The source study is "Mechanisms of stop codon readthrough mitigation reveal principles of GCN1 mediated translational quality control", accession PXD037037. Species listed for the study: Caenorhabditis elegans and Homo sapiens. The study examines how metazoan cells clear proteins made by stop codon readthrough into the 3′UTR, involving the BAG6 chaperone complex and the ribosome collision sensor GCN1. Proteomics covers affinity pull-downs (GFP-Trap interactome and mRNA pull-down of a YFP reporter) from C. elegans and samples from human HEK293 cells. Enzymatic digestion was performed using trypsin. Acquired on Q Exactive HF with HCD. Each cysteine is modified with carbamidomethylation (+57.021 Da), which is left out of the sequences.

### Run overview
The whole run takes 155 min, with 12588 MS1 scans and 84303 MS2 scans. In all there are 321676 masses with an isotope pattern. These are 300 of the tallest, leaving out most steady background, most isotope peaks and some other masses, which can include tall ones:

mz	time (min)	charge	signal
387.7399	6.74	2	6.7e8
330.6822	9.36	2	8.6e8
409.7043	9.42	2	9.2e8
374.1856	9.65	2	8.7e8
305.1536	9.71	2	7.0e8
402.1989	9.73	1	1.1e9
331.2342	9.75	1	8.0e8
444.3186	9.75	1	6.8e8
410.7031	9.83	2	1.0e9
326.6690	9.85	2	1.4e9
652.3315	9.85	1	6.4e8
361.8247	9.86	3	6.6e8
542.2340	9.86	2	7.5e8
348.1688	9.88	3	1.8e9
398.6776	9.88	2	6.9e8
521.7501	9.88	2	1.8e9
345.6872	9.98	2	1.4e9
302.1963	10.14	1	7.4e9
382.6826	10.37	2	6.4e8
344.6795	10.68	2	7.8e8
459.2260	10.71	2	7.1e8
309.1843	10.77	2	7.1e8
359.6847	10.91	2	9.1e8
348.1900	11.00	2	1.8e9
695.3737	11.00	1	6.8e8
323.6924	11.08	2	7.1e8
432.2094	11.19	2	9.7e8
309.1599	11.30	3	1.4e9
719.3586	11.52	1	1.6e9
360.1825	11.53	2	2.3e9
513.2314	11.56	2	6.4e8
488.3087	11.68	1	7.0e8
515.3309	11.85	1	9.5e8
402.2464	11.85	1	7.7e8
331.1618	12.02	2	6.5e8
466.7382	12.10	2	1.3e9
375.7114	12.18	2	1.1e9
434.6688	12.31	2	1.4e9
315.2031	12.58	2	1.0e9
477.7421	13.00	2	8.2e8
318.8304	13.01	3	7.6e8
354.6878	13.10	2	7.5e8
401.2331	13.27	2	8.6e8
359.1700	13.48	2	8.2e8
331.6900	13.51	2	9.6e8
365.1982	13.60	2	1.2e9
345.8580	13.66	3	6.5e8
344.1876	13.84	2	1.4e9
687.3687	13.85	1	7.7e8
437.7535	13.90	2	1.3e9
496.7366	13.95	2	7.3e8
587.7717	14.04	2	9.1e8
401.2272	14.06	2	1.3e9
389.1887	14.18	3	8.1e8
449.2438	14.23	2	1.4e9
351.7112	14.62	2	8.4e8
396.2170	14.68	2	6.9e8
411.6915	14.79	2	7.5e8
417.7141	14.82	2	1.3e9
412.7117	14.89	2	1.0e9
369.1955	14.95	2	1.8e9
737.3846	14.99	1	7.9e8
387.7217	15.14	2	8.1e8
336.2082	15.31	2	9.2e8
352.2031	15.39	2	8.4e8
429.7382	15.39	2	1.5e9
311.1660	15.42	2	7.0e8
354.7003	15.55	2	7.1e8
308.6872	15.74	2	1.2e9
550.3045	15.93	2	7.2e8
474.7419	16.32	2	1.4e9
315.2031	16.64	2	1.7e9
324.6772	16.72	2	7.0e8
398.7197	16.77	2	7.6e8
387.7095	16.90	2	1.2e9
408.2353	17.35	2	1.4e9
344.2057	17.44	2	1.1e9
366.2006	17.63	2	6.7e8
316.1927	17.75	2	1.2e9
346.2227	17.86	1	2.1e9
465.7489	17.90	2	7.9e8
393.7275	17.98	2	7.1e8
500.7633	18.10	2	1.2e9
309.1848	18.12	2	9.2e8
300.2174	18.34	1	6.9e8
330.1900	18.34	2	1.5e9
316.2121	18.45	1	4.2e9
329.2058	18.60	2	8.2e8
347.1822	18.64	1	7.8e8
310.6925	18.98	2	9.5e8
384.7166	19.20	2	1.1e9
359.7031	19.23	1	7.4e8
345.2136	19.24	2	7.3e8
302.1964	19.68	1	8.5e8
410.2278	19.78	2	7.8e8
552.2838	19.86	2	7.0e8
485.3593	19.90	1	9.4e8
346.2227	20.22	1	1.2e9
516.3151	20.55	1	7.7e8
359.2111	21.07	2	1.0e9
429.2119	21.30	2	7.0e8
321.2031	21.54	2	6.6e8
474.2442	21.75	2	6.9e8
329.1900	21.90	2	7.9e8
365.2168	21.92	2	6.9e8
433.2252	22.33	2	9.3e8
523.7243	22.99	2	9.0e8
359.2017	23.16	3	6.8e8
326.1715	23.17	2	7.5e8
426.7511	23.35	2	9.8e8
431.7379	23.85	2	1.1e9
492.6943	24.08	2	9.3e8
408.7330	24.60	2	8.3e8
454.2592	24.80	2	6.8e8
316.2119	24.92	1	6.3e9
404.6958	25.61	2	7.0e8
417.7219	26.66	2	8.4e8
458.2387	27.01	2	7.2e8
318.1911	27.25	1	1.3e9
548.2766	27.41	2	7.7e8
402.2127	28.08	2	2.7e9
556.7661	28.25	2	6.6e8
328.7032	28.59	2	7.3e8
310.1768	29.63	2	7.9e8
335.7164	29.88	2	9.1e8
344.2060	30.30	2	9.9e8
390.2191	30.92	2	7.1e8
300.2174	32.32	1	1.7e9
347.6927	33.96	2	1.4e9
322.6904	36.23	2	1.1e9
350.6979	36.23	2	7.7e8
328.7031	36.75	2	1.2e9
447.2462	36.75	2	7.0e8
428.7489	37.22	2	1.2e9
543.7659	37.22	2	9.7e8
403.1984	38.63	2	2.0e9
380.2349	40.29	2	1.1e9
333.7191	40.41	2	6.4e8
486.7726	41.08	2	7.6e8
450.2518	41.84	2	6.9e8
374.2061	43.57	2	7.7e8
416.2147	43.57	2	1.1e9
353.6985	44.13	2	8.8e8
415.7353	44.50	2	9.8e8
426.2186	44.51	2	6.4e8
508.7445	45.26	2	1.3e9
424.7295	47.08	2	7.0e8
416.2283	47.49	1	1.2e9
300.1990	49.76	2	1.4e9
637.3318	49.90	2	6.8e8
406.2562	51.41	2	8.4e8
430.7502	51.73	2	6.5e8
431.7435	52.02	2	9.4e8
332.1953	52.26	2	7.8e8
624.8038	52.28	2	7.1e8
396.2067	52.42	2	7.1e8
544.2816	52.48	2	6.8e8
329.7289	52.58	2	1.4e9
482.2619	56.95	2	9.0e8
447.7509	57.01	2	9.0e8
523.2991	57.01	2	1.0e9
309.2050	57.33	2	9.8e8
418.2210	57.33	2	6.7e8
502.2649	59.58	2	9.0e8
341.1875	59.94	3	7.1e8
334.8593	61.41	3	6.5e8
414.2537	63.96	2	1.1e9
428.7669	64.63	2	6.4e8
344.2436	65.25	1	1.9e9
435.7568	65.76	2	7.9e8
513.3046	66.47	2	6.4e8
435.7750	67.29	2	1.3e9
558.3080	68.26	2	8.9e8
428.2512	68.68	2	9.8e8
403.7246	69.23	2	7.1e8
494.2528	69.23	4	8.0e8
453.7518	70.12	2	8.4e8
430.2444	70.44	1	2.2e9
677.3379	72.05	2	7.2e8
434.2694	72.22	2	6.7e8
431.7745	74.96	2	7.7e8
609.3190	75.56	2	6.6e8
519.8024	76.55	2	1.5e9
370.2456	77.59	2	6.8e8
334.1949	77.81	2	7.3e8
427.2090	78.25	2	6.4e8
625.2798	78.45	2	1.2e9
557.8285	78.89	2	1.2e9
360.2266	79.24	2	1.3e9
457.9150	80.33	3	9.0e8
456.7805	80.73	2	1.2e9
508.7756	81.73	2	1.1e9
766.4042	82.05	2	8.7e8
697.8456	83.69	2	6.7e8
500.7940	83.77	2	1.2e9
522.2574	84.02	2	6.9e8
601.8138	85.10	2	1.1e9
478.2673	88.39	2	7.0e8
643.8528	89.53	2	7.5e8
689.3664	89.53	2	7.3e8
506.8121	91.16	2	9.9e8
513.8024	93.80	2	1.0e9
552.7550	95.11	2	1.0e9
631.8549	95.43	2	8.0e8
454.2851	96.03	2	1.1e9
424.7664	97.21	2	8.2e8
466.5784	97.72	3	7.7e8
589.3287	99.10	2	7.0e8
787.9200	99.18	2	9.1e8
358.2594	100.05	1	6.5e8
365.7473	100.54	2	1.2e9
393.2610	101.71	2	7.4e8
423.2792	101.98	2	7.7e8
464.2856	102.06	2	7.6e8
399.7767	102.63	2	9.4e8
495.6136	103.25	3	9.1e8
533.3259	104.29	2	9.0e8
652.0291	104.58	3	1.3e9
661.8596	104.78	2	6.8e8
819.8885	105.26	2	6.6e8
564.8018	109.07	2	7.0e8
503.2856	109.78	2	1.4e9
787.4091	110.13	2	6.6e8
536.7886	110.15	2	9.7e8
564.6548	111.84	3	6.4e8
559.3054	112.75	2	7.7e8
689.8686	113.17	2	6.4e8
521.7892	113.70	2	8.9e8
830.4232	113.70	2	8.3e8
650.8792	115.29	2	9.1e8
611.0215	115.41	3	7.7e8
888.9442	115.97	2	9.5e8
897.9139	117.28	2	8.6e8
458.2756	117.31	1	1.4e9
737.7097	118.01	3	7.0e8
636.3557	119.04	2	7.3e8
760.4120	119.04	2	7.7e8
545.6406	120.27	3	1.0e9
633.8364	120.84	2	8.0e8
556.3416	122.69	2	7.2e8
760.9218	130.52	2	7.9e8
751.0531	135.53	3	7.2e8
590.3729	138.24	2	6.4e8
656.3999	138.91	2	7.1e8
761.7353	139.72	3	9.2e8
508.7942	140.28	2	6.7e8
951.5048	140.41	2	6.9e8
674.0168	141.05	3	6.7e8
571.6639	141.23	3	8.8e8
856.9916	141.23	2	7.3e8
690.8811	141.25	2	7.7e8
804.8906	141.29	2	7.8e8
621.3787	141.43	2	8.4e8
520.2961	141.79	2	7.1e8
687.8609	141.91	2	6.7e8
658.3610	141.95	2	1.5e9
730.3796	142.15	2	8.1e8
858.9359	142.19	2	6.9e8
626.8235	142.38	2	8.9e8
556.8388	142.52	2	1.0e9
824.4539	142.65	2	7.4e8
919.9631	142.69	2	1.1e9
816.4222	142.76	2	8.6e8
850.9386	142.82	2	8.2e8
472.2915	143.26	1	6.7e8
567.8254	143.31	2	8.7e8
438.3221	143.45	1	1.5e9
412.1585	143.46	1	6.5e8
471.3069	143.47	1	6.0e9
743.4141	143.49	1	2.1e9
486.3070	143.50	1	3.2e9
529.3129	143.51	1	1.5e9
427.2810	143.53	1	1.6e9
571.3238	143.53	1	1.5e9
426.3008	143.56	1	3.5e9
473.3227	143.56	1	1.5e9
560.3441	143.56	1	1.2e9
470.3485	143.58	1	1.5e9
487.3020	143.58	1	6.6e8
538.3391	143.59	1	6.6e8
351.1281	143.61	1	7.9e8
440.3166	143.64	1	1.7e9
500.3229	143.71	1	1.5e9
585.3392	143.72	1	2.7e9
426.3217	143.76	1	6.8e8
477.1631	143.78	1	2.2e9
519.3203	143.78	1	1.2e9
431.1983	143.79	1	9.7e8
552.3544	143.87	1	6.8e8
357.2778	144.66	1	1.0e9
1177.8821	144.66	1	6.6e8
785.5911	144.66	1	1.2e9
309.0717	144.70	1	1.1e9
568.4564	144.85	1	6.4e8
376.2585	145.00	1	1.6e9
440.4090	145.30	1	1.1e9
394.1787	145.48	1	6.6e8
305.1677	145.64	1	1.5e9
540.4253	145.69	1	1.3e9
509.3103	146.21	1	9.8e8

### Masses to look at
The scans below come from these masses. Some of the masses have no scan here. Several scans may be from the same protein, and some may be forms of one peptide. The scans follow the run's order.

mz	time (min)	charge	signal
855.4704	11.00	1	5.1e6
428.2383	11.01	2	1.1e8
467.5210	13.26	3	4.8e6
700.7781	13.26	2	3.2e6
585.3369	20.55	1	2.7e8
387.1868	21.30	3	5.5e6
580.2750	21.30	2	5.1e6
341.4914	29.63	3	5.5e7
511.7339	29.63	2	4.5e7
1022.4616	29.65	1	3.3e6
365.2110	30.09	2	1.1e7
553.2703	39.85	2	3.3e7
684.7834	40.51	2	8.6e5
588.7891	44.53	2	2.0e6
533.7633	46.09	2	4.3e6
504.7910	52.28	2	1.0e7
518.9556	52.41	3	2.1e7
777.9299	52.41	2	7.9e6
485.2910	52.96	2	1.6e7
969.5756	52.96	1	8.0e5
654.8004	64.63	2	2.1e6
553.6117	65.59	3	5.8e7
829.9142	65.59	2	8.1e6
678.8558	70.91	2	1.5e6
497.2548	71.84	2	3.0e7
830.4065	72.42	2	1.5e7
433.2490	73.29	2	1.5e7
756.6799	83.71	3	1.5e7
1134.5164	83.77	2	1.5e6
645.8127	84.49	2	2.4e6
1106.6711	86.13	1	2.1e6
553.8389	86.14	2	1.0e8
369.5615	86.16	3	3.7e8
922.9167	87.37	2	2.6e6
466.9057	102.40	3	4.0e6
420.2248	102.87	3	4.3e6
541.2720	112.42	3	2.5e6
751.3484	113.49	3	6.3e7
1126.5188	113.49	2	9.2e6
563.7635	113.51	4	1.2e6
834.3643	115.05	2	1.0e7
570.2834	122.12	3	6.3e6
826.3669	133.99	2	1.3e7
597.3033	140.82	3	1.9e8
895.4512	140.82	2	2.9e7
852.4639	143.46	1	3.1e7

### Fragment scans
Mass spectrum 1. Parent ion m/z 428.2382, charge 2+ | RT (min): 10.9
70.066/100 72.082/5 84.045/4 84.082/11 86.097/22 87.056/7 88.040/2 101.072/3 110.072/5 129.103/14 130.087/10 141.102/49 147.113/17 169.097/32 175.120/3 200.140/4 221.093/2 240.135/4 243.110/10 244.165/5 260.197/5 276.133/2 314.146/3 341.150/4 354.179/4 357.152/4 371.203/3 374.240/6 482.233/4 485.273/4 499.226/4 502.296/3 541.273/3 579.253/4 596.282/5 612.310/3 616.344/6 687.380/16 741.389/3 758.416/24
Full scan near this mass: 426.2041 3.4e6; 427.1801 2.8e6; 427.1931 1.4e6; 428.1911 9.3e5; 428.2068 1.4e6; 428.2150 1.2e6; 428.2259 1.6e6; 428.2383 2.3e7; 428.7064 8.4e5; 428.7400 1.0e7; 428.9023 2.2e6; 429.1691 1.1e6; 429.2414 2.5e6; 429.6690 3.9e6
Match: PAANQNIK
Reliability: very strong, 99%
Annotation:
immonium P 70.066
immonium Q-NH3 84.045
immonium K-NH3 84.082
immonium L/I 86.097
immonium N 87.056
immonium Q 101.072
y1-H2O 129.103
y1-NH3 130.087
a2 141.102
y1 147.113
b2 169.097
b3 240.135
internal NQ 243.110
y2 260.197
internal ANQ 314.146
b4 354.179
internal NQN 357.152
y7-NH3 2+ 371.203
y3 374.240
b5 482.233
y4-NH3 485.273
y4 502.296
b6-NH3 579.253
b6 596.282
y5 616.344
y6 687.380
y7-NH3 741.389
y7 758.416

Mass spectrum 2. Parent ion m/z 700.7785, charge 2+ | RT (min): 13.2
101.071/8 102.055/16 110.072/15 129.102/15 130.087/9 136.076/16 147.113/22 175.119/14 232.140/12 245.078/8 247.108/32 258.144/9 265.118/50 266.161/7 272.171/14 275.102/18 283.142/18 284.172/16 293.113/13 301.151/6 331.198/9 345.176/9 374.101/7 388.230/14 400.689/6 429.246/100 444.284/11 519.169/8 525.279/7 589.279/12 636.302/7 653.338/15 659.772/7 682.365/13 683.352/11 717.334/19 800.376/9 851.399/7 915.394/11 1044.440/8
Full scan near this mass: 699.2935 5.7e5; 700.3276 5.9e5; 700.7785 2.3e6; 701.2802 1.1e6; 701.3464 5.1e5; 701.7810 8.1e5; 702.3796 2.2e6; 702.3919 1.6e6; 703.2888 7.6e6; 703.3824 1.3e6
Match: EYEDM(ox)GASAM(ox)HK
Reliability: strong, 90%
Annotation:
a1 102.055
immonium H 110.072
y1-H2O 129.102
y1-NH3 130.087
immonium Y 136.076
y1 147.113
a2 265.118
y2-H2O 266.161
b2-H2O 275.102
y2 284.172
b2 293.113
b4-H2O 519.169
y5-CH4SO 525.279
y5 589.279
y7-CH4SO 653.338
y7 717.334
y8-CH4SO 800.376
y9-CH4SO 915.394
y10-CH4SO 1044.440

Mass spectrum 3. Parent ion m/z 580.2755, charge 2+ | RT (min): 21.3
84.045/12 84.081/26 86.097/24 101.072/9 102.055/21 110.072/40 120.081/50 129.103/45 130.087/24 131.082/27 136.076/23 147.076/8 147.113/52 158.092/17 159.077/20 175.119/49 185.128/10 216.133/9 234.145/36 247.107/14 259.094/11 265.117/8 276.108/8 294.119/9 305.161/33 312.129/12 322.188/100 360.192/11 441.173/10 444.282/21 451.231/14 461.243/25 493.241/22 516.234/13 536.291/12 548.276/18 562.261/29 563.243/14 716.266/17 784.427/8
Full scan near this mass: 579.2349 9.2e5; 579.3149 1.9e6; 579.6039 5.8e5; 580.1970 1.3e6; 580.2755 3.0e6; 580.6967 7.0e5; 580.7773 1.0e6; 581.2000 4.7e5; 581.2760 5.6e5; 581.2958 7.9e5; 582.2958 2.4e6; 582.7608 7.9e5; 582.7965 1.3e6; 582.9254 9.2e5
Match: SSHEM(ox)QPLSK
Reliability: very strong, 99%
Annotation:
immonium E-H2O 84.045
immonium K-NH3 84.081
immonium L/I 86.097
immonium Q 101.072
immonium E 102.055
immonium H 110.072
y1-H2O 129.103
y1-NH3 130.087
a2 147.076
y1 147.113
y2-H2O 216.133
y2 234.145
b3-H2O 294.119
b3 312.129
y6 2+ 360.192
b4 441.173
y4 444.282
y8-CH4SO 2+ 461.243
y8 2+ 493.241
prec-CH4SO 2+ 548.276
b6 716.266

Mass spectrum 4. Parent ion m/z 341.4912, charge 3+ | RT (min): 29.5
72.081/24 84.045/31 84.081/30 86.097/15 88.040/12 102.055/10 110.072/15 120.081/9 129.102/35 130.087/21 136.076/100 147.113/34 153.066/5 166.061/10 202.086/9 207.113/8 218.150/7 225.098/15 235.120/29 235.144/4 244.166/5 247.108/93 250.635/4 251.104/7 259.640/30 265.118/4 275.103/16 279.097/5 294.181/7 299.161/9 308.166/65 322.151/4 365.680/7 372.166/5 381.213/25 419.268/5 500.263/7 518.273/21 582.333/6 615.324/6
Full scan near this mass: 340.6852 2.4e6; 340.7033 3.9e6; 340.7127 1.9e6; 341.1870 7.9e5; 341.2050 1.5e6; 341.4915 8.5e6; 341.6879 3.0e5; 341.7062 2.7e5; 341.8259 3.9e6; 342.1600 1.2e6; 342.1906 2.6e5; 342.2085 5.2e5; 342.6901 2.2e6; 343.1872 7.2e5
Match: EYDPHSFK
Reliability: very strong, 99%
Annotation:
immonium E-H2O 84.045
immonium K-NH3 84.081
immonium D 88.040
a1 102.055
immonium H 110.072
immonium F 120.081
y1-H2O 129.102
y1-NH3 130.087
immonium Y 136.076
y1 147.113
internal HS 225.098
internal PH 235.120
y4-H2O 2+ 250.635
internal YD-CO 251.104
y4 2+ 259.640
a2 265.118
b2-H2O 275.103
internal YD 279.097
y2 294.181
y5-H2O 2+ 299.161
y5 2+ 308.166
internal PHS 322.151
y6 2+ 365.680
internal HSF 372.166
y3 381.213
y4-H2O 500.263
y4 518.273
y5 615.324

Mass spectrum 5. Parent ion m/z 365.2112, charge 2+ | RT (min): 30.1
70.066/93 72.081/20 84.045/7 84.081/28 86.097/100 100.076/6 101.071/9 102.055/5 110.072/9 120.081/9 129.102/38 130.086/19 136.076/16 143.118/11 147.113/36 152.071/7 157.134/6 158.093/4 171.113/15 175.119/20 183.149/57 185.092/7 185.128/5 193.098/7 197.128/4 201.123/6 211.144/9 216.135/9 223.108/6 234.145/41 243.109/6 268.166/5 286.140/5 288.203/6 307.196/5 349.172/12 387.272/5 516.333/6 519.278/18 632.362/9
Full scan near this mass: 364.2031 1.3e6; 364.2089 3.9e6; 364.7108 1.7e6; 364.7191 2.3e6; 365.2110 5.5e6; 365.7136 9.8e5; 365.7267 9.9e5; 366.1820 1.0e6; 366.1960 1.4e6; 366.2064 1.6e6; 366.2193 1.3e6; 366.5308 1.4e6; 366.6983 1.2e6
Match: PIGIDSK
Reliability: strong, 90%
Close rivals: LPPSTSK (very weak, 5%)
Annotation, taking the likeliest candidate:
immonium P 70.066
immonium K-NH3 84.081
immonium L/I 86.097
y1-H2O 129.102
y1-NH3 130.086
internal IG-CO 143.118
y1 147.113
internal IG 171.113
a2 183.149
b2 211.144
y2-H2O 216.135
y2 234.145
b3 268.166
internal GID 286.140
y3 349.172
y5 519.278
y6 632.362

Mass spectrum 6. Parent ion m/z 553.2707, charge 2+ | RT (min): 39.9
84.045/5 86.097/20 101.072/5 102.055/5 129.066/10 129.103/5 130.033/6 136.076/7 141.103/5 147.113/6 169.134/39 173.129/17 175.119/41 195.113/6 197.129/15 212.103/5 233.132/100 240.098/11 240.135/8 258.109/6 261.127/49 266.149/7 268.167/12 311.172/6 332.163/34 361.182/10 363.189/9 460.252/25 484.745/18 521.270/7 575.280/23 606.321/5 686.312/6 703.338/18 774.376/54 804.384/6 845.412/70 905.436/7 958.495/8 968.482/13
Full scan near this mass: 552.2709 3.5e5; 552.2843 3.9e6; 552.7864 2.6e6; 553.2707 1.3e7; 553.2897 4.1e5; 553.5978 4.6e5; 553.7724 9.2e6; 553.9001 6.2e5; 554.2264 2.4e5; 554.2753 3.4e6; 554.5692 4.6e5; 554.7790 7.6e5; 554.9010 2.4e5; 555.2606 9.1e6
Match: M(ox)LAAQDVADR
Reliability: very strong, 99%
Annotation:
immonium Q-NH3 84.045
immonium L/I 86.097
immonium Q 101.072
y1 175.119
b2-CH4SO 197.129
a2 233.132
b2 261.127
b3-CH4SO 268.167
b3 332.163
y3 361.182
y4 460.252
prec-CH4SO 2+ 521.270
y5 575.280
y6-NH3 686.312
y6 703.338
y7 774.376
y8 845.412
y9 958.495

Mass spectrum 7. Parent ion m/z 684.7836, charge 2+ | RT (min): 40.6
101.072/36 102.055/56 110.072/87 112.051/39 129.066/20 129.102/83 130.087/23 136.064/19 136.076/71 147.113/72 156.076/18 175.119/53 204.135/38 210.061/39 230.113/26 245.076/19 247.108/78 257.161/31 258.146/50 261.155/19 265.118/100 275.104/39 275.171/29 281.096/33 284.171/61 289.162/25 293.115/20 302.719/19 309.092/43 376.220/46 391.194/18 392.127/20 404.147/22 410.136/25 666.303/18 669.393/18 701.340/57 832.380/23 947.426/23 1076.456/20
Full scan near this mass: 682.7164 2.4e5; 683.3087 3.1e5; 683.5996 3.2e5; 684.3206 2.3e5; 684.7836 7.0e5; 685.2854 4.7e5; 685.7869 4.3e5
Against scan 2, this peptide measures about 31.99 Da lighter. Shared peaks include scan 2's b2, y1 and y2.
Match: EYEDMGASAMHK
Reliability: very strong, 99%
Annotation:
internal GA-CO 101.072
a1 102.055
immonium H 110.072
internal GA 129.066
y1-H2O 129.102
y1-NH3 130.087
immonium Y 136.076
y1 147.113
internal ASA 230.113
internal ED 245.076
a2 265.118
b2-H2O 275.104
y2 284.171
b2 293.115
b3-H2O 404.147
y7 701.340
y8 832.380
y9 947.426
y10 1076.456

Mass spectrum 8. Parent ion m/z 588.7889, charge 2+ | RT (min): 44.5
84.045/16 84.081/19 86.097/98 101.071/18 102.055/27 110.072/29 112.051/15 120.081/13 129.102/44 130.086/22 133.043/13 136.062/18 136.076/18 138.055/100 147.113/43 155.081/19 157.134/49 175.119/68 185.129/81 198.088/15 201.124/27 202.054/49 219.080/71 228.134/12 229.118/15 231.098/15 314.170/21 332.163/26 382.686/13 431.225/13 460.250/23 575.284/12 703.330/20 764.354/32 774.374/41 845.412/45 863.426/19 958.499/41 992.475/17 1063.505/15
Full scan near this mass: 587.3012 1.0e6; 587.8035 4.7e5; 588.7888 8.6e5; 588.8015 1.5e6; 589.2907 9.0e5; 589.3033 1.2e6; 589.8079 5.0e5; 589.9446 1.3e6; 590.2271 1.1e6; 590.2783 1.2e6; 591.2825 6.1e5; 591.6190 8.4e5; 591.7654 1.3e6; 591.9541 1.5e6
Relative to scan 6, the neutral mass is about 71.04 Da heavier. The peaks in common include scan 6's y1, y4, y5, y6, y7, y8 and y9. Shifted by that mass: scan 6's b2 to 332.163 (b3 here).
Match: AM(ox)LAAQDVADR
Reliability: very strong, 99%
Annotation:
immonium Q-NH3 84.045
immonium L/I 86.097
immonium Q 101.071
b2-CH4SO 155.081
y1 175.119
b2 219.080
b3 332.163
y4 460.250
y5 575.284
y6 703.330
y7 774.374
y8 845.412
y9 958.499

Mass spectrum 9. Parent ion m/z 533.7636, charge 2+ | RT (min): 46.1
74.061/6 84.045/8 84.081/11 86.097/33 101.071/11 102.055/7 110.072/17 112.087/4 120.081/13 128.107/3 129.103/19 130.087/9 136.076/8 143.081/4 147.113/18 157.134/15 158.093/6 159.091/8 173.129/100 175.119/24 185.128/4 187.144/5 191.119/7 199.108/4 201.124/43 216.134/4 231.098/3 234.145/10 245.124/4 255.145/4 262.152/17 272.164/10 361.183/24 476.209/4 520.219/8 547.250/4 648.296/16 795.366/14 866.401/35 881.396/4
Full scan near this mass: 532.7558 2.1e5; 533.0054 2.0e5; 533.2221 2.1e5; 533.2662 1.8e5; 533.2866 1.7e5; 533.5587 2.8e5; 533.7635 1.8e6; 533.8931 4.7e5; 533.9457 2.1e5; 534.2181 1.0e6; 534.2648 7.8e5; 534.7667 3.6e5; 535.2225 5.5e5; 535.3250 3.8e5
Match: TVAFTADGER
Reliability: very strong, 99%
Annotation:
a1 74.061
immonium E-H2O 84.045
immonium E 102.055
immonium R-NH3 112.087
immonium F 120.081
y1-NH3 158.093
a2 173.129
y1 175.119
b2 201.124
b3 272.164
y3 361.183
y4 476.209
y5 547.250
y6 648.296
y7 795.366
y8 866.401

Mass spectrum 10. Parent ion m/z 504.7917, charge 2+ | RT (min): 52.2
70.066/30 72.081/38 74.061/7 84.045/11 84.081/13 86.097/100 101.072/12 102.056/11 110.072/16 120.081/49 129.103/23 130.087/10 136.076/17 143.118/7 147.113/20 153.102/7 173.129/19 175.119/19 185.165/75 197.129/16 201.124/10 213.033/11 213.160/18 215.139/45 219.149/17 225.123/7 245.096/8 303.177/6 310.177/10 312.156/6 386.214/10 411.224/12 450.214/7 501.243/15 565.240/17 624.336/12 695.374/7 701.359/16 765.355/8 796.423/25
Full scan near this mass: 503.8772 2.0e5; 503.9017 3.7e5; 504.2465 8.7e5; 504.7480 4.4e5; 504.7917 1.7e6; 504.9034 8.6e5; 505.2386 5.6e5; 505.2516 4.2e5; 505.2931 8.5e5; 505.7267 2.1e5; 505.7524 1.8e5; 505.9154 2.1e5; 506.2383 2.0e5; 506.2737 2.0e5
Match: VITAGGVTYK
Reliability: very strong, 99%
Annotation:
immonium V 72.081
immonium T 74.061
immonium K-NH3 84.081
immonium L/I 86.097
y1-H2O 129.103
y1-NH3 130.087
immonium Y 136.076
y1 147.113
internal VT-CO 173.129
a2 185.165
internal IT-H2O 197.129
internal VT 201.124
b2 213.160
internal IT 215.139
y2 310.177
y3 411.224
y6 624.336
y7 695.374
y8 796.423

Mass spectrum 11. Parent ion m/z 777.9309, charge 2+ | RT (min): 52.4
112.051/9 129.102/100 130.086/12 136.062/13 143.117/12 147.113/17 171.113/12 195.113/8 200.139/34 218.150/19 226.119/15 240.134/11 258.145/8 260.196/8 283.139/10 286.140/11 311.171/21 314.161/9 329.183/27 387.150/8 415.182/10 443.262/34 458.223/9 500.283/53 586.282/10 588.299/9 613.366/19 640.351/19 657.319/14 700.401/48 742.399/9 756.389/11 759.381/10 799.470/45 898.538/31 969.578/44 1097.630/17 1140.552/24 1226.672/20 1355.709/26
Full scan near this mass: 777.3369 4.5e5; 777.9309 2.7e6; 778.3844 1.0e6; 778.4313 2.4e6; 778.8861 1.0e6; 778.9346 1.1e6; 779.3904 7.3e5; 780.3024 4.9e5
Match: AKEEQAVVSLGPQAK
Reliability: very strong, 99%
Annotation:
y1-H2O 129.102
y1-NH3 130.086
internal AV-CO 143.117
y1 147.113
internal AV 171.113
b2 200.139
y2 218.150
internal PQ 226.119
internal KE-H2O 240.134
internal KE 258.145
internal GPQ 283.139
b3-H2O 311.171
b3 329.183
internal EEQ 387.150
y4 443.262
b4 458.223
y5 500.283
b5 586.282
y6 613.366
b6 657.319
y7 700.401
b7 756.389
y8 799.470
y9 898.538
y10 969.578
y11 1097.630
y12 1226.672
y13 1355.709

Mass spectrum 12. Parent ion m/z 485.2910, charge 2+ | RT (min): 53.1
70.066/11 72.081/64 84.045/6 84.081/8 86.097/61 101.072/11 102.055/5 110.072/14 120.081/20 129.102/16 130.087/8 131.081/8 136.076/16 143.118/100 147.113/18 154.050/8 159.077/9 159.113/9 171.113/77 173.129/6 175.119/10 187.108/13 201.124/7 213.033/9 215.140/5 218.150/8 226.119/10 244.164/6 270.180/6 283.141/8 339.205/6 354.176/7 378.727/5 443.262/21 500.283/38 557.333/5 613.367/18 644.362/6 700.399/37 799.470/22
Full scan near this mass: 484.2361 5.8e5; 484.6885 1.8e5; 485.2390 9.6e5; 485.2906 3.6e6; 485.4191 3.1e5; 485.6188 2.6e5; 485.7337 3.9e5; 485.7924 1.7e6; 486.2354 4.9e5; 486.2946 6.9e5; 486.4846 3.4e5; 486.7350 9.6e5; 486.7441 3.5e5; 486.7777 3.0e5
Compared with scan 11, this peptide measures about 585.28 Da lighter. Shared peaks include that scan's y1, y2, y4, y5, y6, y7 and y8. Shifted by that mass: that scan's b7 to 171.113 (b2 here).
Match: AVVSLGPQAK
Reliability: very strong, 99%
Annotation:
immonium P 70.066
immonium V 72.081
immonium Q-NH3 84.045
immonium K-NH3 84.081
immonium L/I 86.097
immonium Q 101.072
y1-H2O 129.102
y1-NH3 130.087
a2 143.118
y1 147.113
internal VS-CO 159.113
b2 171.113
internal VS 187.108
y2-NH3 201.124
y2 218.150
internal PQ 226.119
b3 270.180
internal GPQ 283.141
b4-H2O 339.205
internal GPQA 354.176
y4 443.262
y5 500.283
y6 613.367
y7 700.399
y8 799.470

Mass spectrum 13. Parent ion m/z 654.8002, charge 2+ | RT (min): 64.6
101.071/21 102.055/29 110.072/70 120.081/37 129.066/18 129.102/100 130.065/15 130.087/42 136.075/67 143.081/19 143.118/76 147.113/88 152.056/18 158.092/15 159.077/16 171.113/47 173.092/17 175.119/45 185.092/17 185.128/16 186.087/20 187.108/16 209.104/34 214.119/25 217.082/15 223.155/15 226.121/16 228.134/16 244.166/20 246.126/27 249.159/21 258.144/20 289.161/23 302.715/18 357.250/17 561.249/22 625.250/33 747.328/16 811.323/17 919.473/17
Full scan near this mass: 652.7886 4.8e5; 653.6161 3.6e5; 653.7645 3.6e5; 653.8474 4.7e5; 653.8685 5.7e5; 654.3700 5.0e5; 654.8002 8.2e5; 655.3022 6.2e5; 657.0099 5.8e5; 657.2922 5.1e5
Match: GIVNNWSDM(ox)EK
Reliability: moderate, 80%
Close rivals: anything else (very weak, 20%)
Annotation:
immonium E 102.055
y1-H2O 129.102
y1-NH3 130.087
a2 143.118
y1 147.113
b2 171.113
y2-H2O 258.144
y5-CH4SO 561.249
y5 625.250
y6-CH4SO 747.328
y6 811.323

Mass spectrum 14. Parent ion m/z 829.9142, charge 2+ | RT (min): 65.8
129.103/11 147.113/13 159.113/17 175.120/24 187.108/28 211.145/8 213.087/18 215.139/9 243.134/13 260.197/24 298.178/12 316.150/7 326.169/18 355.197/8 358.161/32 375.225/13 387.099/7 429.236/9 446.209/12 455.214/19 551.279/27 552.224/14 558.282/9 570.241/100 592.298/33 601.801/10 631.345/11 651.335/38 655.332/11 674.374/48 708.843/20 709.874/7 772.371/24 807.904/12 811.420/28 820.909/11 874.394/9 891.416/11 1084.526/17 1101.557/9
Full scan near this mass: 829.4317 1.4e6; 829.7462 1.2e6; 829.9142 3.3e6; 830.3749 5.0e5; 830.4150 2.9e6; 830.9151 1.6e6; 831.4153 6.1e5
Match: IEDVTPIPSDCTRR
Reliability: very strong, 99%
Annotation:
y1 175.120
a2 215.139
b2 243.134
internal VTP 298.178
internal DVT 316.150
b3 358.161
y7 2+ 446.209
y9 2+ 551.279
b5 558.282
y4 592.298
y10 2+ 601.801
y11 2+ 651.335
b6 655.332
y12 2+ 708.843
prec-H2O 2+ 820.909
y7-NH3 874.394
y7 891.416
y9-NH3 1084.526
y9 1101.557

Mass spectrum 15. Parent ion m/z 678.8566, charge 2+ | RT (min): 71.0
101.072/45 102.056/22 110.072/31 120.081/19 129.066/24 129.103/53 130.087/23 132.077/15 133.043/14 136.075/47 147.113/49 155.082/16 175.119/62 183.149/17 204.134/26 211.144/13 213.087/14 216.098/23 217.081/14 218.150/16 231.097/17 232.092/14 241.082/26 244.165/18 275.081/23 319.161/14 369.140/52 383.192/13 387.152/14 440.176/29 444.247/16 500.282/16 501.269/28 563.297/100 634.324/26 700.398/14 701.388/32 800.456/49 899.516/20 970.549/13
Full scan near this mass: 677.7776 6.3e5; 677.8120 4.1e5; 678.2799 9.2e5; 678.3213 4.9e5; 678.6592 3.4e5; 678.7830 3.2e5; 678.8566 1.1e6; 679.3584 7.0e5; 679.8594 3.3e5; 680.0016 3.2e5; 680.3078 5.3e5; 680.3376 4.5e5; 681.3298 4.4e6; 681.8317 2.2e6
Match: EEQAVVSLGPQ(deam)AK
Reliability: very strong, 98%
Annotation:
immonium Q 101.072
a1 102.056
y1-H2O 129.103
y1-NH3 130.087
y1 147.113
y2 218.150
a2 231.097
b2-H2O 241.082
b3-H2O 369.140
b3 387.152
b4-H2O 440.176
y4 444.247
y5 501.269
y7 701.388
y8 800.456
y9 899.516
y10 970.549

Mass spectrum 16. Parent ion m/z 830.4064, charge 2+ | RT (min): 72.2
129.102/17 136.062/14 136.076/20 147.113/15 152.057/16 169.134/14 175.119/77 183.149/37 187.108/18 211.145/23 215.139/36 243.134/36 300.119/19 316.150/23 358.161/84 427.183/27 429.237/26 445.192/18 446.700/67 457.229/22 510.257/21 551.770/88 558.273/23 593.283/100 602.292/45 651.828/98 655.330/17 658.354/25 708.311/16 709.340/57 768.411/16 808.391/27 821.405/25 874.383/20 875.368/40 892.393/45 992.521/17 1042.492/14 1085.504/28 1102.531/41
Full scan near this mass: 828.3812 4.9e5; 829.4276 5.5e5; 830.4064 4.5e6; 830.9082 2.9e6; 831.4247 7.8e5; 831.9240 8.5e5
Match: no peptide assigned

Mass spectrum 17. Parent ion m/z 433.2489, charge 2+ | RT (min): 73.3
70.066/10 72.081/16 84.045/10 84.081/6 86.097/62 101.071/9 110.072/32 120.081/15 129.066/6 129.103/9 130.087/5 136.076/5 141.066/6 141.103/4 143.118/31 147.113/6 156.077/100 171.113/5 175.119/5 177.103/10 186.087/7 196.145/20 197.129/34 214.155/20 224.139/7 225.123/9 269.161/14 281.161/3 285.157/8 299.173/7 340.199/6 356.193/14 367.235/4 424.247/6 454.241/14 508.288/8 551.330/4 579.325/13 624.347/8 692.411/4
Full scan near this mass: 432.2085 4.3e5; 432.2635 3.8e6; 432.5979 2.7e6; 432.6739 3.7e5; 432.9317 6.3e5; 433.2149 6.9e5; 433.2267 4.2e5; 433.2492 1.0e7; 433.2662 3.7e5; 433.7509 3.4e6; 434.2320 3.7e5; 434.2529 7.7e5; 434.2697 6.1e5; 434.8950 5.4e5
Match: QLGINALH
Reliability: very strong, 99%
Annotation:
immonium Q-NH3 84.045
immonium L/I 86.097
a1 101.071
immonium H 110.072
internal LG-CO 143.118
y1 156.077
internal LG 171.113
internal NA 186.087
a2 214.155
b2-H2O 224.139
b2-NH3 225.123
y2 269.161
b3-H2O 281.161
internal GIN 285.157
b3 299.173
y3 340.199
internal GINA 356.193
prec-H2O 2+ 424.247
y4 454.241
b5-H2O 508.288
b6-H2O 579.325
y6 624.347
b7-H2O 692.411

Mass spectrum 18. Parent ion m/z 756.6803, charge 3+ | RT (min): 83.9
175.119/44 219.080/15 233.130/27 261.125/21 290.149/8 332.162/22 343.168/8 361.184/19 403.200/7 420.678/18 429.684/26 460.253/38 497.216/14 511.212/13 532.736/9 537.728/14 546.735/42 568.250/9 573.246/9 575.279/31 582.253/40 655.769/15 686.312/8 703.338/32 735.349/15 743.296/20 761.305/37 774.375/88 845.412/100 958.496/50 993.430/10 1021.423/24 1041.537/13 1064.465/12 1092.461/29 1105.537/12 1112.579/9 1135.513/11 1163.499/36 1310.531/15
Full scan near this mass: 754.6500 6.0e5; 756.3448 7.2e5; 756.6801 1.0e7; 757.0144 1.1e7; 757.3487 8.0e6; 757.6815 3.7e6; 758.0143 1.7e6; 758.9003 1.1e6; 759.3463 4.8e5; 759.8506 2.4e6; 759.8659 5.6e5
Against scan 8, this peptide measures about 1091.46 Da heavier. Shared peaks include that scan's y1, y4, y5, y6, y7, y8 and y9. Shifted by that mass: scan 8's b2 to 1310.531 (b12 here).
Match: ADRDESSPYAAM(ox)LAAQDVADR
Reliability: very strong, 99%
Annotation:
y1 175.119
internal AM(ox) 219.080
internal PY-CO 233.130
internal PY 261.125
y2 290.149
internal PYA 332.162
y3 361.184
internal PYAA 403.200
b8-H2O 2+ 420.678
b8 2+ 429.684
y4 460.253
b9 2+ 511.212
b10-H2O 2+ 537.728
b10 2+ 546.735
b11-H2O 2+ 573.246
y5 575.279
b11 2+ 582.253
b12 2+ 655.769
y6-NH3 686.312
y6 703.338
prec-CH4SO 3+ 735.349
b7-H2O 743.296
b7 761.305
y7 774.375
y8 845.412
y9 958.496
a9 993.430
b9 1021.423
y10-CH4SO 1041.537
a10 1064.465
b10 1092.461
y10 1105.537
b11 1163.499
b12 1310.531

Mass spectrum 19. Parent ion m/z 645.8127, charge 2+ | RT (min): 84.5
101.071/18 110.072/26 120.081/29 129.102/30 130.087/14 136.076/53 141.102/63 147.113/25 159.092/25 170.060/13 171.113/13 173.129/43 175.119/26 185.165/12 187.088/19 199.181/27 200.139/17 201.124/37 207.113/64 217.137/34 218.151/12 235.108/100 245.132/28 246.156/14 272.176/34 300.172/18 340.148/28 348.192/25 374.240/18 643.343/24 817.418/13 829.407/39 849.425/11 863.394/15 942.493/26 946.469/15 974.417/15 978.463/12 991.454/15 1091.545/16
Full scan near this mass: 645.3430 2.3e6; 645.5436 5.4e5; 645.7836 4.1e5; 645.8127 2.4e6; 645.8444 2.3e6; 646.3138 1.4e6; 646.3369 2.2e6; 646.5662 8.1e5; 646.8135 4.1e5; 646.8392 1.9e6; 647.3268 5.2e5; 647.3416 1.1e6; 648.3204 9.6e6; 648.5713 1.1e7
Match: LWQDINNMEK
Reliability: strong, 90%
Annotation:
immonium Q 101.071
y1-H2O 129.102
y1-NH3 130.087
y1 147.113
immonium W 159.092
a2 272.176
b2 300.172
y7 863.394
y8-NH3 974.417
y8 991.454

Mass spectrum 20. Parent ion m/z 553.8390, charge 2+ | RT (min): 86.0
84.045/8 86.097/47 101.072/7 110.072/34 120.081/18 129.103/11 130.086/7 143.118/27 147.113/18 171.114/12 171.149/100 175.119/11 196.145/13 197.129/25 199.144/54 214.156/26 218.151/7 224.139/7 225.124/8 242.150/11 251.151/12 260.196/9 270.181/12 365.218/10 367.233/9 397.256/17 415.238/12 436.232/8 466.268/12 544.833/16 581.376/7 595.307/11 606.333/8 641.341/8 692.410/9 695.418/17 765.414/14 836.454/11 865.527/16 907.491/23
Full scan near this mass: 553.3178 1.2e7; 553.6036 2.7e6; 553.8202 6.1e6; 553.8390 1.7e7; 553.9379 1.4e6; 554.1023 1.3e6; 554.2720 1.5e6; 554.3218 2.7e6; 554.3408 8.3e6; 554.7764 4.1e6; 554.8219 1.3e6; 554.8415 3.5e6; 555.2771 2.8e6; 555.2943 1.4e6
Relative to scan 17, this peptide measures about 241.18 Da heavier. Shifted by that mass: that scan's y1 to 397.256 (y3 here), y3 to 581.376 (y5 here), y4 to 695.418 (y6 here), y6 to 865.527 (y8 here).
Match: QLGINALHIK
Reliability: very strong, 99%
Annotation:
immonium Q-NH3 84.045
immonium L/I 86.097
a1 101.072
immonium H 110.072
y1-H2O 129.103
y1-NH3 130.086
y1 147.113
a2 214.156
b2-H2O 224.139
b2-NH3 225.124
b2 242.150
y2 260.196
y3 397.256
b8-H2O 2+ 415.238
internal NALH 436.232
prec-H2O 2+ 544.833
y5 581.376
b7-H2O 692.410
y6 695.418
y8 865.527
Likely interfering peptide: VVAAGIETFAK (2+, m/z 553.32): b2 199.144, y2 218.151, b3 270.181, y3 365.218, y4 466.268, y5 595.307, y7 765.414, y8 836.454, y9 907.491

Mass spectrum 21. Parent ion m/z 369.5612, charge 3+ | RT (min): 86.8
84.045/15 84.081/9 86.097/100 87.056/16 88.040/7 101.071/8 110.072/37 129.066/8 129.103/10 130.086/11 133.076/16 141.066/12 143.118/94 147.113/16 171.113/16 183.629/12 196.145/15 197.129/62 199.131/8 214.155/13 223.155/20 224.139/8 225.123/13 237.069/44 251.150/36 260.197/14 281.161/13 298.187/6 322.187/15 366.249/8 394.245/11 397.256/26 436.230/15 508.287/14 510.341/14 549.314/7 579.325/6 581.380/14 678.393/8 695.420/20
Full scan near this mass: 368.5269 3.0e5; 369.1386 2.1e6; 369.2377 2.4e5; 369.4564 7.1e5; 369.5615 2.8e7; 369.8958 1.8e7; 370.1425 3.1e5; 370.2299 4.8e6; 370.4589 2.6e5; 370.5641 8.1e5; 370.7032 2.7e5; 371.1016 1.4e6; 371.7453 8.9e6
Same neutral mass as scan 20, in a different charge state. Recurring here: that scan's y1, y2, y3, y5 and y6.
Match: QLGINALHIK
Reliability: very strong, 99%
Annotation:
immonium Q-NH3 84.045
immonium K-NH3 84.081
immonium L/I 86.097
immonium N 87.056
a1 101.071
immonium H 110.072
y1-H2O 129.103
y1-NH3 130.086
internal LG-CO 143.118
y1 147.113
internal LG 171.113
y3 2+ 199.131
a2 214.155
internal LH-CO 223.155
b2-H2O 224.139
b2-NH3 225.123
internal LH 251.150
y2 260.197
b3-H2O 281.161
internal ALH 322.187
b4-H2O 394.245
y3 397.256
internal NALH 436.230
b5-H2O 508.287
y4 510.341
b6-H2O 579.325
y5 581.380
y6-NH3 678.393
y6 695.420

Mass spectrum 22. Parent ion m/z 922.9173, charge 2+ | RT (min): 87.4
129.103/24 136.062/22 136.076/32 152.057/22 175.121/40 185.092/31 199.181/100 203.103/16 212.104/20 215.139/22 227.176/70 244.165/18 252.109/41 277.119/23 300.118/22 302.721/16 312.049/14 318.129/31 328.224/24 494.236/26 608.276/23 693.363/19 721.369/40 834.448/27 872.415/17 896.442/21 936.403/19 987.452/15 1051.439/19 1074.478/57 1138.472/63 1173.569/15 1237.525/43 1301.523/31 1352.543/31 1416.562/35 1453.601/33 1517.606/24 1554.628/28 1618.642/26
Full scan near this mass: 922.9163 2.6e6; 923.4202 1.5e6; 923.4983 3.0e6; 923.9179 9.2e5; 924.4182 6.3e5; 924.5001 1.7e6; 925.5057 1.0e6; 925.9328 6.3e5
Match: LLTTDYSDDEEM(ox)LQR
Reliability: very strong, 99%
Annotation:
immonium Y 136.076
y1 175.121
internal TT-H2O 185.092
a2 199.181
internal TT 203.103
internal LT 215.139
b2 227.176
internal TTD-H2O 300.118
internal TTD 318.129
b3 328.224
y7-CH4SO 872.415
y7 936.403
y8 1051.439
y9-CH4SO 1074.478
y9 1138.472
y10 1301.523
y11 1416.562
y12 1517.606
y13 1618.642

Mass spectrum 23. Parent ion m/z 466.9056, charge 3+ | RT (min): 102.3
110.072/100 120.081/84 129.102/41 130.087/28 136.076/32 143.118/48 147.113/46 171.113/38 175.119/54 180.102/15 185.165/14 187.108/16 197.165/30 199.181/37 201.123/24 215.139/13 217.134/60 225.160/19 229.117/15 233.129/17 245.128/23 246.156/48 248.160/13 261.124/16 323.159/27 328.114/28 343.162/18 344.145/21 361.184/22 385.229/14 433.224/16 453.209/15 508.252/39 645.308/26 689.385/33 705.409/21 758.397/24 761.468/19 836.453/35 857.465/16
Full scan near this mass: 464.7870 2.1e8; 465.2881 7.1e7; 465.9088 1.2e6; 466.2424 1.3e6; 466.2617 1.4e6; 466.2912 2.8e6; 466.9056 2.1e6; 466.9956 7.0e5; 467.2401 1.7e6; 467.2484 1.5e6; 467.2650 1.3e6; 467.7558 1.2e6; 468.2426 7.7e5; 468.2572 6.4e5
Match: not identified

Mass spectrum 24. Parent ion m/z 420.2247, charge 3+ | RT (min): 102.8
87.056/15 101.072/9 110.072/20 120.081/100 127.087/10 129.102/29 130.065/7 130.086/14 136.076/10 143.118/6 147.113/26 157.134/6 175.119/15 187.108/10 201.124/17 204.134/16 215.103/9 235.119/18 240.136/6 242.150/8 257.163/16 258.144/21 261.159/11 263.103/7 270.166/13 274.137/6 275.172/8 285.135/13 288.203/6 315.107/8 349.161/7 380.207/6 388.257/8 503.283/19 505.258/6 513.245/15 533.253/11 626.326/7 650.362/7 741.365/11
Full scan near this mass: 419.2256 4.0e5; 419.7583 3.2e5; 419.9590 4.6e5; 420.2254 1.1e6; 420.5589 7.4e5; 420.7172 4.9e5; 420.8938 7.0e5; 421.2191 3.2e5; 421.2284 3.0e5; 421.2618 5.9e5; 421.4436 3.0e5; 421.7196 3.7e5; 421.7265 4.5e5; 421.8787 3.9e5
Match: NPHFLFDIQK
Reliability: very strong, 99%
Annotation:
a1 87.056
immonium Q 101.072
immonium H 110.072
immonium F 120.081
y1-H2O 129.102
y1-NH3 130.086
y1 147.113
internal PH 235.119
internal IQ 242.150
y2-H2O 257.163
y2-NH3 258.144
internal FL 261.159
internal FD 263.103
y2 275.172
internal HF 285.135
b3 349.161
y3 388.257
y4 503.283

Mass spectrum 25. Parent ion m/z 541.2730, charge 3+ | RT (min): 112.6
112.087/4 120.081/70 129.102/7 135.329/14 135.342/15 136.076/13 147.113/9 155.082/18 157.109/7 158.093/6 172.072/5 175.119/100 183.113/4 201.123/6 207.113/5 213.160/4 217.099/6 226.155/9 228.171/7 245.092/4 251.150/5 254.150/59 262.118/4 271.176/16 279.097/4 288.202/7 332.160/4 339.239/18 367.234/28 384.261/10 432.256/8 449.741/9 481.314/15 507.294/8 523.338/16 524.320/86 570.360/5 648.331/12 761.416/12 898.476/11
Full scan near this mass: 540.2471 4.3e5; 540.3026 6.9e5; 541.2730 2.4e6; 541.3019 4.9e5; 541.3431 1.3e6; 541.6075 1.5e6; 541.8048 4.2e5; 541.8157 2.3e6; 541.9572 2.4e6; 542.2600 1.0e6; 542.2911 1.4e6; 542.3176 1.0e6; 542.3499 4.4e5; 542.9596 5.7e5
Match: FNDTFVHITDISGR
Reliability: strong, 90%
Annotation:
immonium R-NH3 112.087
immonium F 120.081
y1-H2O 157.109
y1-NH3 158.093
y1 175.119
b2-NH3 245.092
b2 262.118
y4 432.256
y8 2+ 449.741
y6 648.331
y7 761.416
y8 898.476

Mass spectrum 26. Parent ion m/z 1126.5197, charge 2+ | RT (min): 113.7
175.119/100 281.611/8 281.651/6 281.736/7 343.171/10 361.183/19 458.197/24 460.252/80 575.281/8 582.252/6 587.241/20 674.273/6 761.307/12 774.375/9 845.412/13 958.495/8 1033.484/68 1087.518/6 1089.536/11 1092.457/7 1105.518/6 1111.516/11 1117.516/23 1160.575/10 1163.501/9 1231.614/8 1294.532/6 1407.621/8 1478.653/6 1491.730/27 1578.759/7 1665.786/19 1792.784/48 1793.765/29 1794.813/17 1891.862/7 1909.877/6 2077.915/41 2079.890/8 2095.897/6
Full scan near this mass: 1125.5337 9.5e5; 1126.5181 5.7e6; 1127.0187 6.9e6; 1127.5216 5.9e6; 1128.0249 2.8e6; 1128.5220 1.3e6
Against scan 18, this peptide measures about 15.99 Da lighter. Shared peaks include scan 18's b11 2+, y1, y3, y4, y5, y7, y8 and y9. Shifted by that mass: that scan's b12 to 1294.532, y10 to 1089.536.
Match: ADRDESSPYAAMLAAQDVADR
Reliability: very strong, 99%
Annotation:
y1 175.119
b3 343.171
y3 361.183
b4 458.197
y4 460.252
y5 575.281
b11 2+ 582.252
b5 587.241
b6 674.273
b7 761.307
y7 774.375
y8 845.412
y9 958.495
y19 2+ 1033.484
y10 1089.536
b10 1092.457
prec-H2O 2+ 1117.516
y11 1160.575
b11 1163.501
y12 1231.614
b12 1294.532
b13 1407.621
b14 1478.653
y14 1491.730
y15 1578.759
y16 1665.786
b17 1792.784
b18 1891.862
y18 1909.877
b20 2077.915

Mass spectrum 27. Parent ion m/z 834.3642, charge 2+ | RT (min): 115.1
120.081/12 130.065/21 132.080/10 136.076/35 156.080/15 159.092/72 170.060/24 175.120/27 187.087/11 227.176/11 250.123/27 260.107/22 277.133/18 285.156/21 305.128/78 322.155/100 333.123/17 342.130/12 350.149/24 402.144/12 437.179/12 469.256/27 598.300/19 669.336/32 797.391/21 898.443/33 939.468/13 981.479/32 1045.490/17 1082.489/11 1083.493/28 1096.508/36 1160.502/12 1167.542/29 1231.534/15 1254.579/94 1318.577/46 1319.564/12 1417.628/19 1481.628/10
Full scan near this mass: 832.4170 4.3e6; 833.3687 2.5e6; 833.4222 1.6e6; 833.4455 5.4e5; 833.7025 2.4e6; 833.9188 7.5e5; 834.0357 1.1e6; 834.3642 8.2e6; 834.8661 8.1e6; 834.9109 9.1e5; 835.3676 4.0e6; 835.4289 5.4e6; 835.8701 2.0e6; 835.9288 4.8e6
Match: WYSADM(ox)TQAEFFR
Reliability: very strong, 99%
Annotation:
immonium F 120.081
immonium Y 136.076
immonium W 159.092
y1 175.120
a2 322.155
b2 350.149
b3 437.179
y3 469.256
y4 598.300
y5 669.336
y6 797.391
y7 898.443
y8-CH4SO 981.479
y8 1045.490
y9-CH4SO 1096.508
y9 1160.502
y10-CH4SO 1167.542
y10 1231.534
y11-CH4SO 1254.579
y11 1318.577
y12 1481.628

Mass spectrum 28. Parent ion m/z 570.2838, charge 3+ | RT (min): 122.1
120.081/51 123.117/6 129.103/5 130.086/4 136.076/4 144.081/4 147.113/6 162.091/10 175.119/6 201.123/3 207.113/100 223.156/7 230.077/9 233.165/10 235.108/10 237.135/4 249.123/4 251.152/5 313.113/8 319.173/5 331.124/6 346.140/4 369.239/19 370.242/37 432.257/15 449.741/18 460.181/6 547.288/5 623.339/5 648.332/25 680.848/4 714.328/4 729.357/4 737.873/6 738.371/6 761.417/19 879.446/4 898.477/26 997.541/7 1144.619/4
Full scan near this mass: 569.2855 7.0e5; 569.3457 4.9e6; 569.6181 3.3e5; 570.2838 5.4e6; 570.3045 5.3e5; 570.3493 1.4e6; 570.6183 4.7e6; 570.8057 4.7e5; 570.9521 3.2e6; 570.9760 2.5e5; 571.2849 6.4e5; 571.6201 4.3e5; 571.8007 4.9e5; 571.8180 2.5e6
Against scan 25, this peptide measures about 87.03 Da heavier. The peaks in common include that scan's y1, y4, y6, y7, y8 and y8 2+.
Match: SFNDTFVHITDISGR
Reliability: very strong, 99%
Annotation:
immonium F 120.081
y1 175.119
internal IS 201.123
a2 207.113
internal HI-CO 223.156
internal ND 230.077
b2 235.108
internal VH 237.135
internal TF 249.123
internal HI 251.152
internal NDT-H2O 313.113
y3 319.173
internal NDT 331.124
y4 432.257
y8 2+ 449.741
y5 547.288
y11 2+ 623.339
y6 648.332
y12 2+ 680.848
y13-NH3 2+ 729.357
y13 2+ 737.873
y13 2+ 13C 738.371
y7 761.417
y8 898.477
y9 997.541
y10 1144.619

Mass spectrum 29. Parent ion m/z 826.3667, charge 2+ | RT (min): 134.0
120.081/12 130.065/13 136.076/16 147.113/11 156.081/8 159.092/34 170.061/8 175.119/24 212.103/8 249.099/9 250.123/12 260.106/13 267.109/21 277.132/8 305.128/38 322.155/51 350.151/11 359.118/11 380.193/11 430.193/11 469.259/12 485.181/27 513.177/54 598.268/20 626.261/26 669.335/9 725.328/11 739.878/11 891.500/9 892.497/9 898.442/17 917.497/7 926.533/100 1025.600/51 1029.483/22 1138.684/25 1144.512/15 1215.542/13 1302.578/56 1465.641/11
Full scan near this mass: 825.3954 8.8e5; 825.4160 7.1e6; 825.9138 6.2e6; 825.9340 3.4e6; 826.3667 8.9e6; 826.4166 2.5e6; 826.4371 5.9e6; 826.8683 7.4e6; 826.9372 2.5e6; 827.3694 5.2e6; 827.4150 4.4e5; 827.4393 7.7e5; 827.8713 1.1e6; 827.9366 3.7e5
Compared with scan 27, this peptide measures about 15.99 Da lighter. Recurring here: scan 27's b2, y1, y3, y5 and y7. Shifted by that mass: that scan's y8 to 1029.483, y9 to 1144.512, y10 to 1215.542, y11 to 1302.578, y12 to 1465.641.
Match: WYSADMTQAEFFR
Reliability: very strong, 99%
Annotation:
immonium F 120.081
immonium Y 136.076
immonium W 159.092
y1 175.119
a2 322.155
b2 350.151
internal TQAE 430.193
y3 469.259
y5 669.335
y7 898.442
y8 1029.483
y9 1144.512
y10 1215.542
y11 1302.578
y12 1465.641

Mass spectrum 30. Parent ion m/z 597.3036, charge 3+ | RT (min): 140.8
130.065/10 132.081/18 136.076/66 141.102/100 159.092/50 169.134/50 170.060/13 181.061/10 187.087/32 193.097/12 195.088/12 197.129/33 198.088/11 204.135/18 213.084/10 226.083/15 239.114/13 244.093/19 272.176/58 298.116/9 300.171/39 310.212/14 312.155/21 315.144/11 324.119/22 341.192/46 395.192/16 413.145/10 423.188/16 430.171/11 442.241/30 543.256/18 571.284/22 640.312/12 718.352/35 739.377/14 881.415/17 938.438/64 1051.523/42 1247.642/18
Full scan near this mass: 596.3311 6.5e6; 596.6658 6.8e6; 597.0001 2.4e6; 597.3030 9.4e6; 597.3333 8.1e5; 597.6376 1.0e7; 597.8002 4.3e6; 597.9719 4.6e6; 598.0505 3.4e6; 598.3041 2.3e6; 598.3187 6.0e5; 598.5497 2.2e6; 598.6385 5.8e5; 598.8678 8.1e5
Match: LWQDPVLGYFETHGK
Reliability: very strong, 99%
Annotation:
immonium Y 136.076
immonium W 159.092
internal PV-CO 169.134
internal HG 195.088
internal PV 197.129
y2 204.135
internal TH 239.114
internal QD 244.093
a2 272.176
b2 300.171
internal PVL 310.212
internal DPV 312.155
internal WQ 315.144
y3 341.192
internal WQD 430.171
y4 442.241
b4 543.256
y5 571.284
b5 640.312
y6 718.352
b6 739.377
y7 881.415
y8 938.438
y9 1051.523
y11 1247.642

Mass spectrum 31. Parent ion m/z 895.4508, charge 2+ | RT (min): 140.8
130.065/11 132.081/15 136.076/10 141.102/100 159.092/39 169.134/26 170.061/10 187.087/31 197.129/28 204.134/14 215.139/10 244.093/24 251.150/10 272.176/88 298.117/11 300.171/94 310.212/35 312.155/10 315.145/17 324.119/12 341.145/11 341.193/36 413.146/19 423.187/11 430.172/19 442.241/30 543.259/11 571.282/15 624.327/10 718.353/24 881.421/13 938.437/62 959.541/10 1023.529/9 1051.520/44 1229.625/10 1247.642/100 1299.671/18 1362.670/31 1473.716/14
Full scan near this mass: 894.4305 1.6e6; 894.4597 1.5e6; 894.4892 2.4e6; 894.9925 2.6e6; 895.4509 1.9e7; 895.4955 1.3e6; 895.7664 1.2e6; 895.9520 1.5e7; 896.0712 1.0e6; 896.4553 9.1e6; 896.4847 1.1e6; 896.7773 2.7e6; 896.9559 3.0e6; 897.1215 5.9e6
The same neutral mass as scan 30, in a different charge state and at about the same time. Shared peaks include that scan's y3, y4, y5, y6, y7, y8, y9 and y11.
Match: LWQDPVLGYFETHGK
Reliability: very strong, 98%
Annotation:
immonium Y 136.076
immonium W 159.092
internal PV-CO 169.134
internal PV 197.129
y2 204.134
internal QD 244.093
a2 272.176
b2 300.171
internal PVL 310.212
internal DPV 312.155
internal WQ 315.145
internal QDP 341.145
y3 341.193
internal WQD 430.172
y4 442.241
b4 543.259
y5 571.282
y11 2+ 624.327
y6 718.353
y7 881.421
y8 938.437
y9 1051.520
y11-H2O 1229.625
y11 1247.642
y12 1362.670

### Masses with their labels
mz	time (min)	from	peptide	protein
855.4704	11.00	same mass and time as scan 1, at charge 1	PAANQNIK	nuo-6
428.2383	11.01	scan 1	PAANQNIK	nuo-6
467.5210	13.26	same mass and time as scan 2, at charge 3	EYEDM(ox)GASAM(ox)HK	arp-1
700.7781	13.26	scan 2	EYEDM(ox)GASAM(ox)HK	arp-1
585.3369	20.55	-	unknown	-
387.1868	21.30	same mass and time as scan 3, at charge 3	SSHEM(ox)QPLSK	Major facilitator superfamily (MFS) profile domain-containing protein (Q9BKR9)
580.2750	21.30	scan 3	SSHEM(ox)QPLSK	Major facilitator superfamily (MFS) profile domain-containing protein (Q9BKR9)
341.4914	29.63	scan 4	EYDPHSFK	nuo-6
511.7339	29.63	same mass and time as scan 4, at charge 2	EYDPHSFK	nuo-6
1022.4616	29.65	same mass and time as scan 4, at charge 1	EYDPHSFK	nuo-6
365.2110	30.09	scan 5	PIGIDSK	lim-9
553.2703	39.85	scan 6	M(ox)LAAQDVADR	rps-14
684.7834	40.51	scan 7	EYEDMGASAMHK	arp-1
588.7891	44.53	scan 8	AM(ox)LAAQDVADR	rps-14
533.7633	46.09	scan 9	TVAFTADGER	hsp-6
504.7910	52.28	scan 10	VITAGGVTYK	lim-9
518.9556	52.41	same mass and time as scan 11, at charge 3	AKEEQAVVSLGPQAK	rps-14
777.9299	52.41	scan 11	AKEEQAVVSLGPQAK	rps-14
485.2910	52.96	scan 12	AVVSLGPQAK	rps-14
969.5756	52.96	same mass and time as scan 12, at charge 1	AVVSLGPQAK	rps-14
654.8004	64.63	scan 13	GIVNNWSDM(ox)EK (uncertain)	arp-1, if the peptide is right
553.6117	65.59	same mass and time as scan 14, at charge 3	IEDVTPIPSDCTRR	rps-14
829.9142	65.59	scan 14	IEDVTPIPSDCTRR	rps-14
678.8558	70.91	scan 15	EEQAVVSLGPQ(deam)AK	rps-14
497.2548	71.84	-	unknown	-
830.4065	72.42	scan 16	unknown	-
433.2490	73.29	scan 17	QLGINALH	rps-14
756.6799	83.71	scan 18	ADRDESSPYAAM(ox)LAAQDVADR	rps-14
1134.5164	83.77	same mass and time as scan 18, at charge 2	ADRDESSPYAAM(ox)LAAQDVADR	rps-14
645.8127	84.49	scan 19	LWQDINNMEK	egal-1
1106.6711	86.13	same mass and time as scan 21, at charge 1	QLGINALHIK	rps-14
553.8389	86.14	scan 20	QLGINALHIK	rps-14
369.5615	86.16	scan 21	QLGINALHIK	rps-14
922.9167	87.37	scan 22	LLTTDYSDDEEM(ox)LQR	xpo-7
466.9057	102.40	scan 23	unknown	-
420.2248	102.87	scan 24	NPHFLFDIQK	plx-1
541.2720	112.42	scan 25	FNDTFVHITDISGR	rps-14
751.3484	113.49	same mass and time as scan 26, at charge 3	ADRDESSPYAAMLAAQDVADR	rps-14
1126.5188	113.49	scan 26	ADRDESSPYAAMLAAQDVADR	rps-14
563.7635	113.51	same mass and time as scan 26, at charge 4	ADRDESSPYAAMLAAQDVADR	rps-14
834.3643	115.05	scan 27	WYSADM(ox)TQAEFFR	nuo-6
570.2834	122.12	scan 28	SFNDTFVHITDISGR	rps-14
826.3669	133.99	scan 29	WYSADMTQAEFFR	nuo-6
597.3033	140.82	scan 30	LWQDPVLGYFETHGK	nuo-6
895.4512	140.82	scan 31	LWQDPVLGYFETHGK	nuo-6
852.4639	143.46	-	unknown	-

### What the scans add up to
- Scans 1, 4, 27, 29, 30 and 31: 4 peptides of NADH dehydrogenase [ubiquinone] 1 beta subcomplex subunit 4 (nuo-6, Q23098). These scans cover residues 10-17, 21-35, 72-79 and 93-105 of its 172 residues.
- Scans 5 and 10: 2 peptides of Protein espinas (lim-9, A0A0K3AQM0). These scans cover residues 554-560 and 676-685 of its 793 residues.
- Scans 6, 8, 11, 12, 14, 15, 17, 18, 20, 21, 25, 26 and 28: 11 peptides of Small ribosomal subunit protein uS11 (rps-14, P48150). These scans cover residues 9-23, 37-51, 65-85, 88-97 and 130-143 of its 152 residues.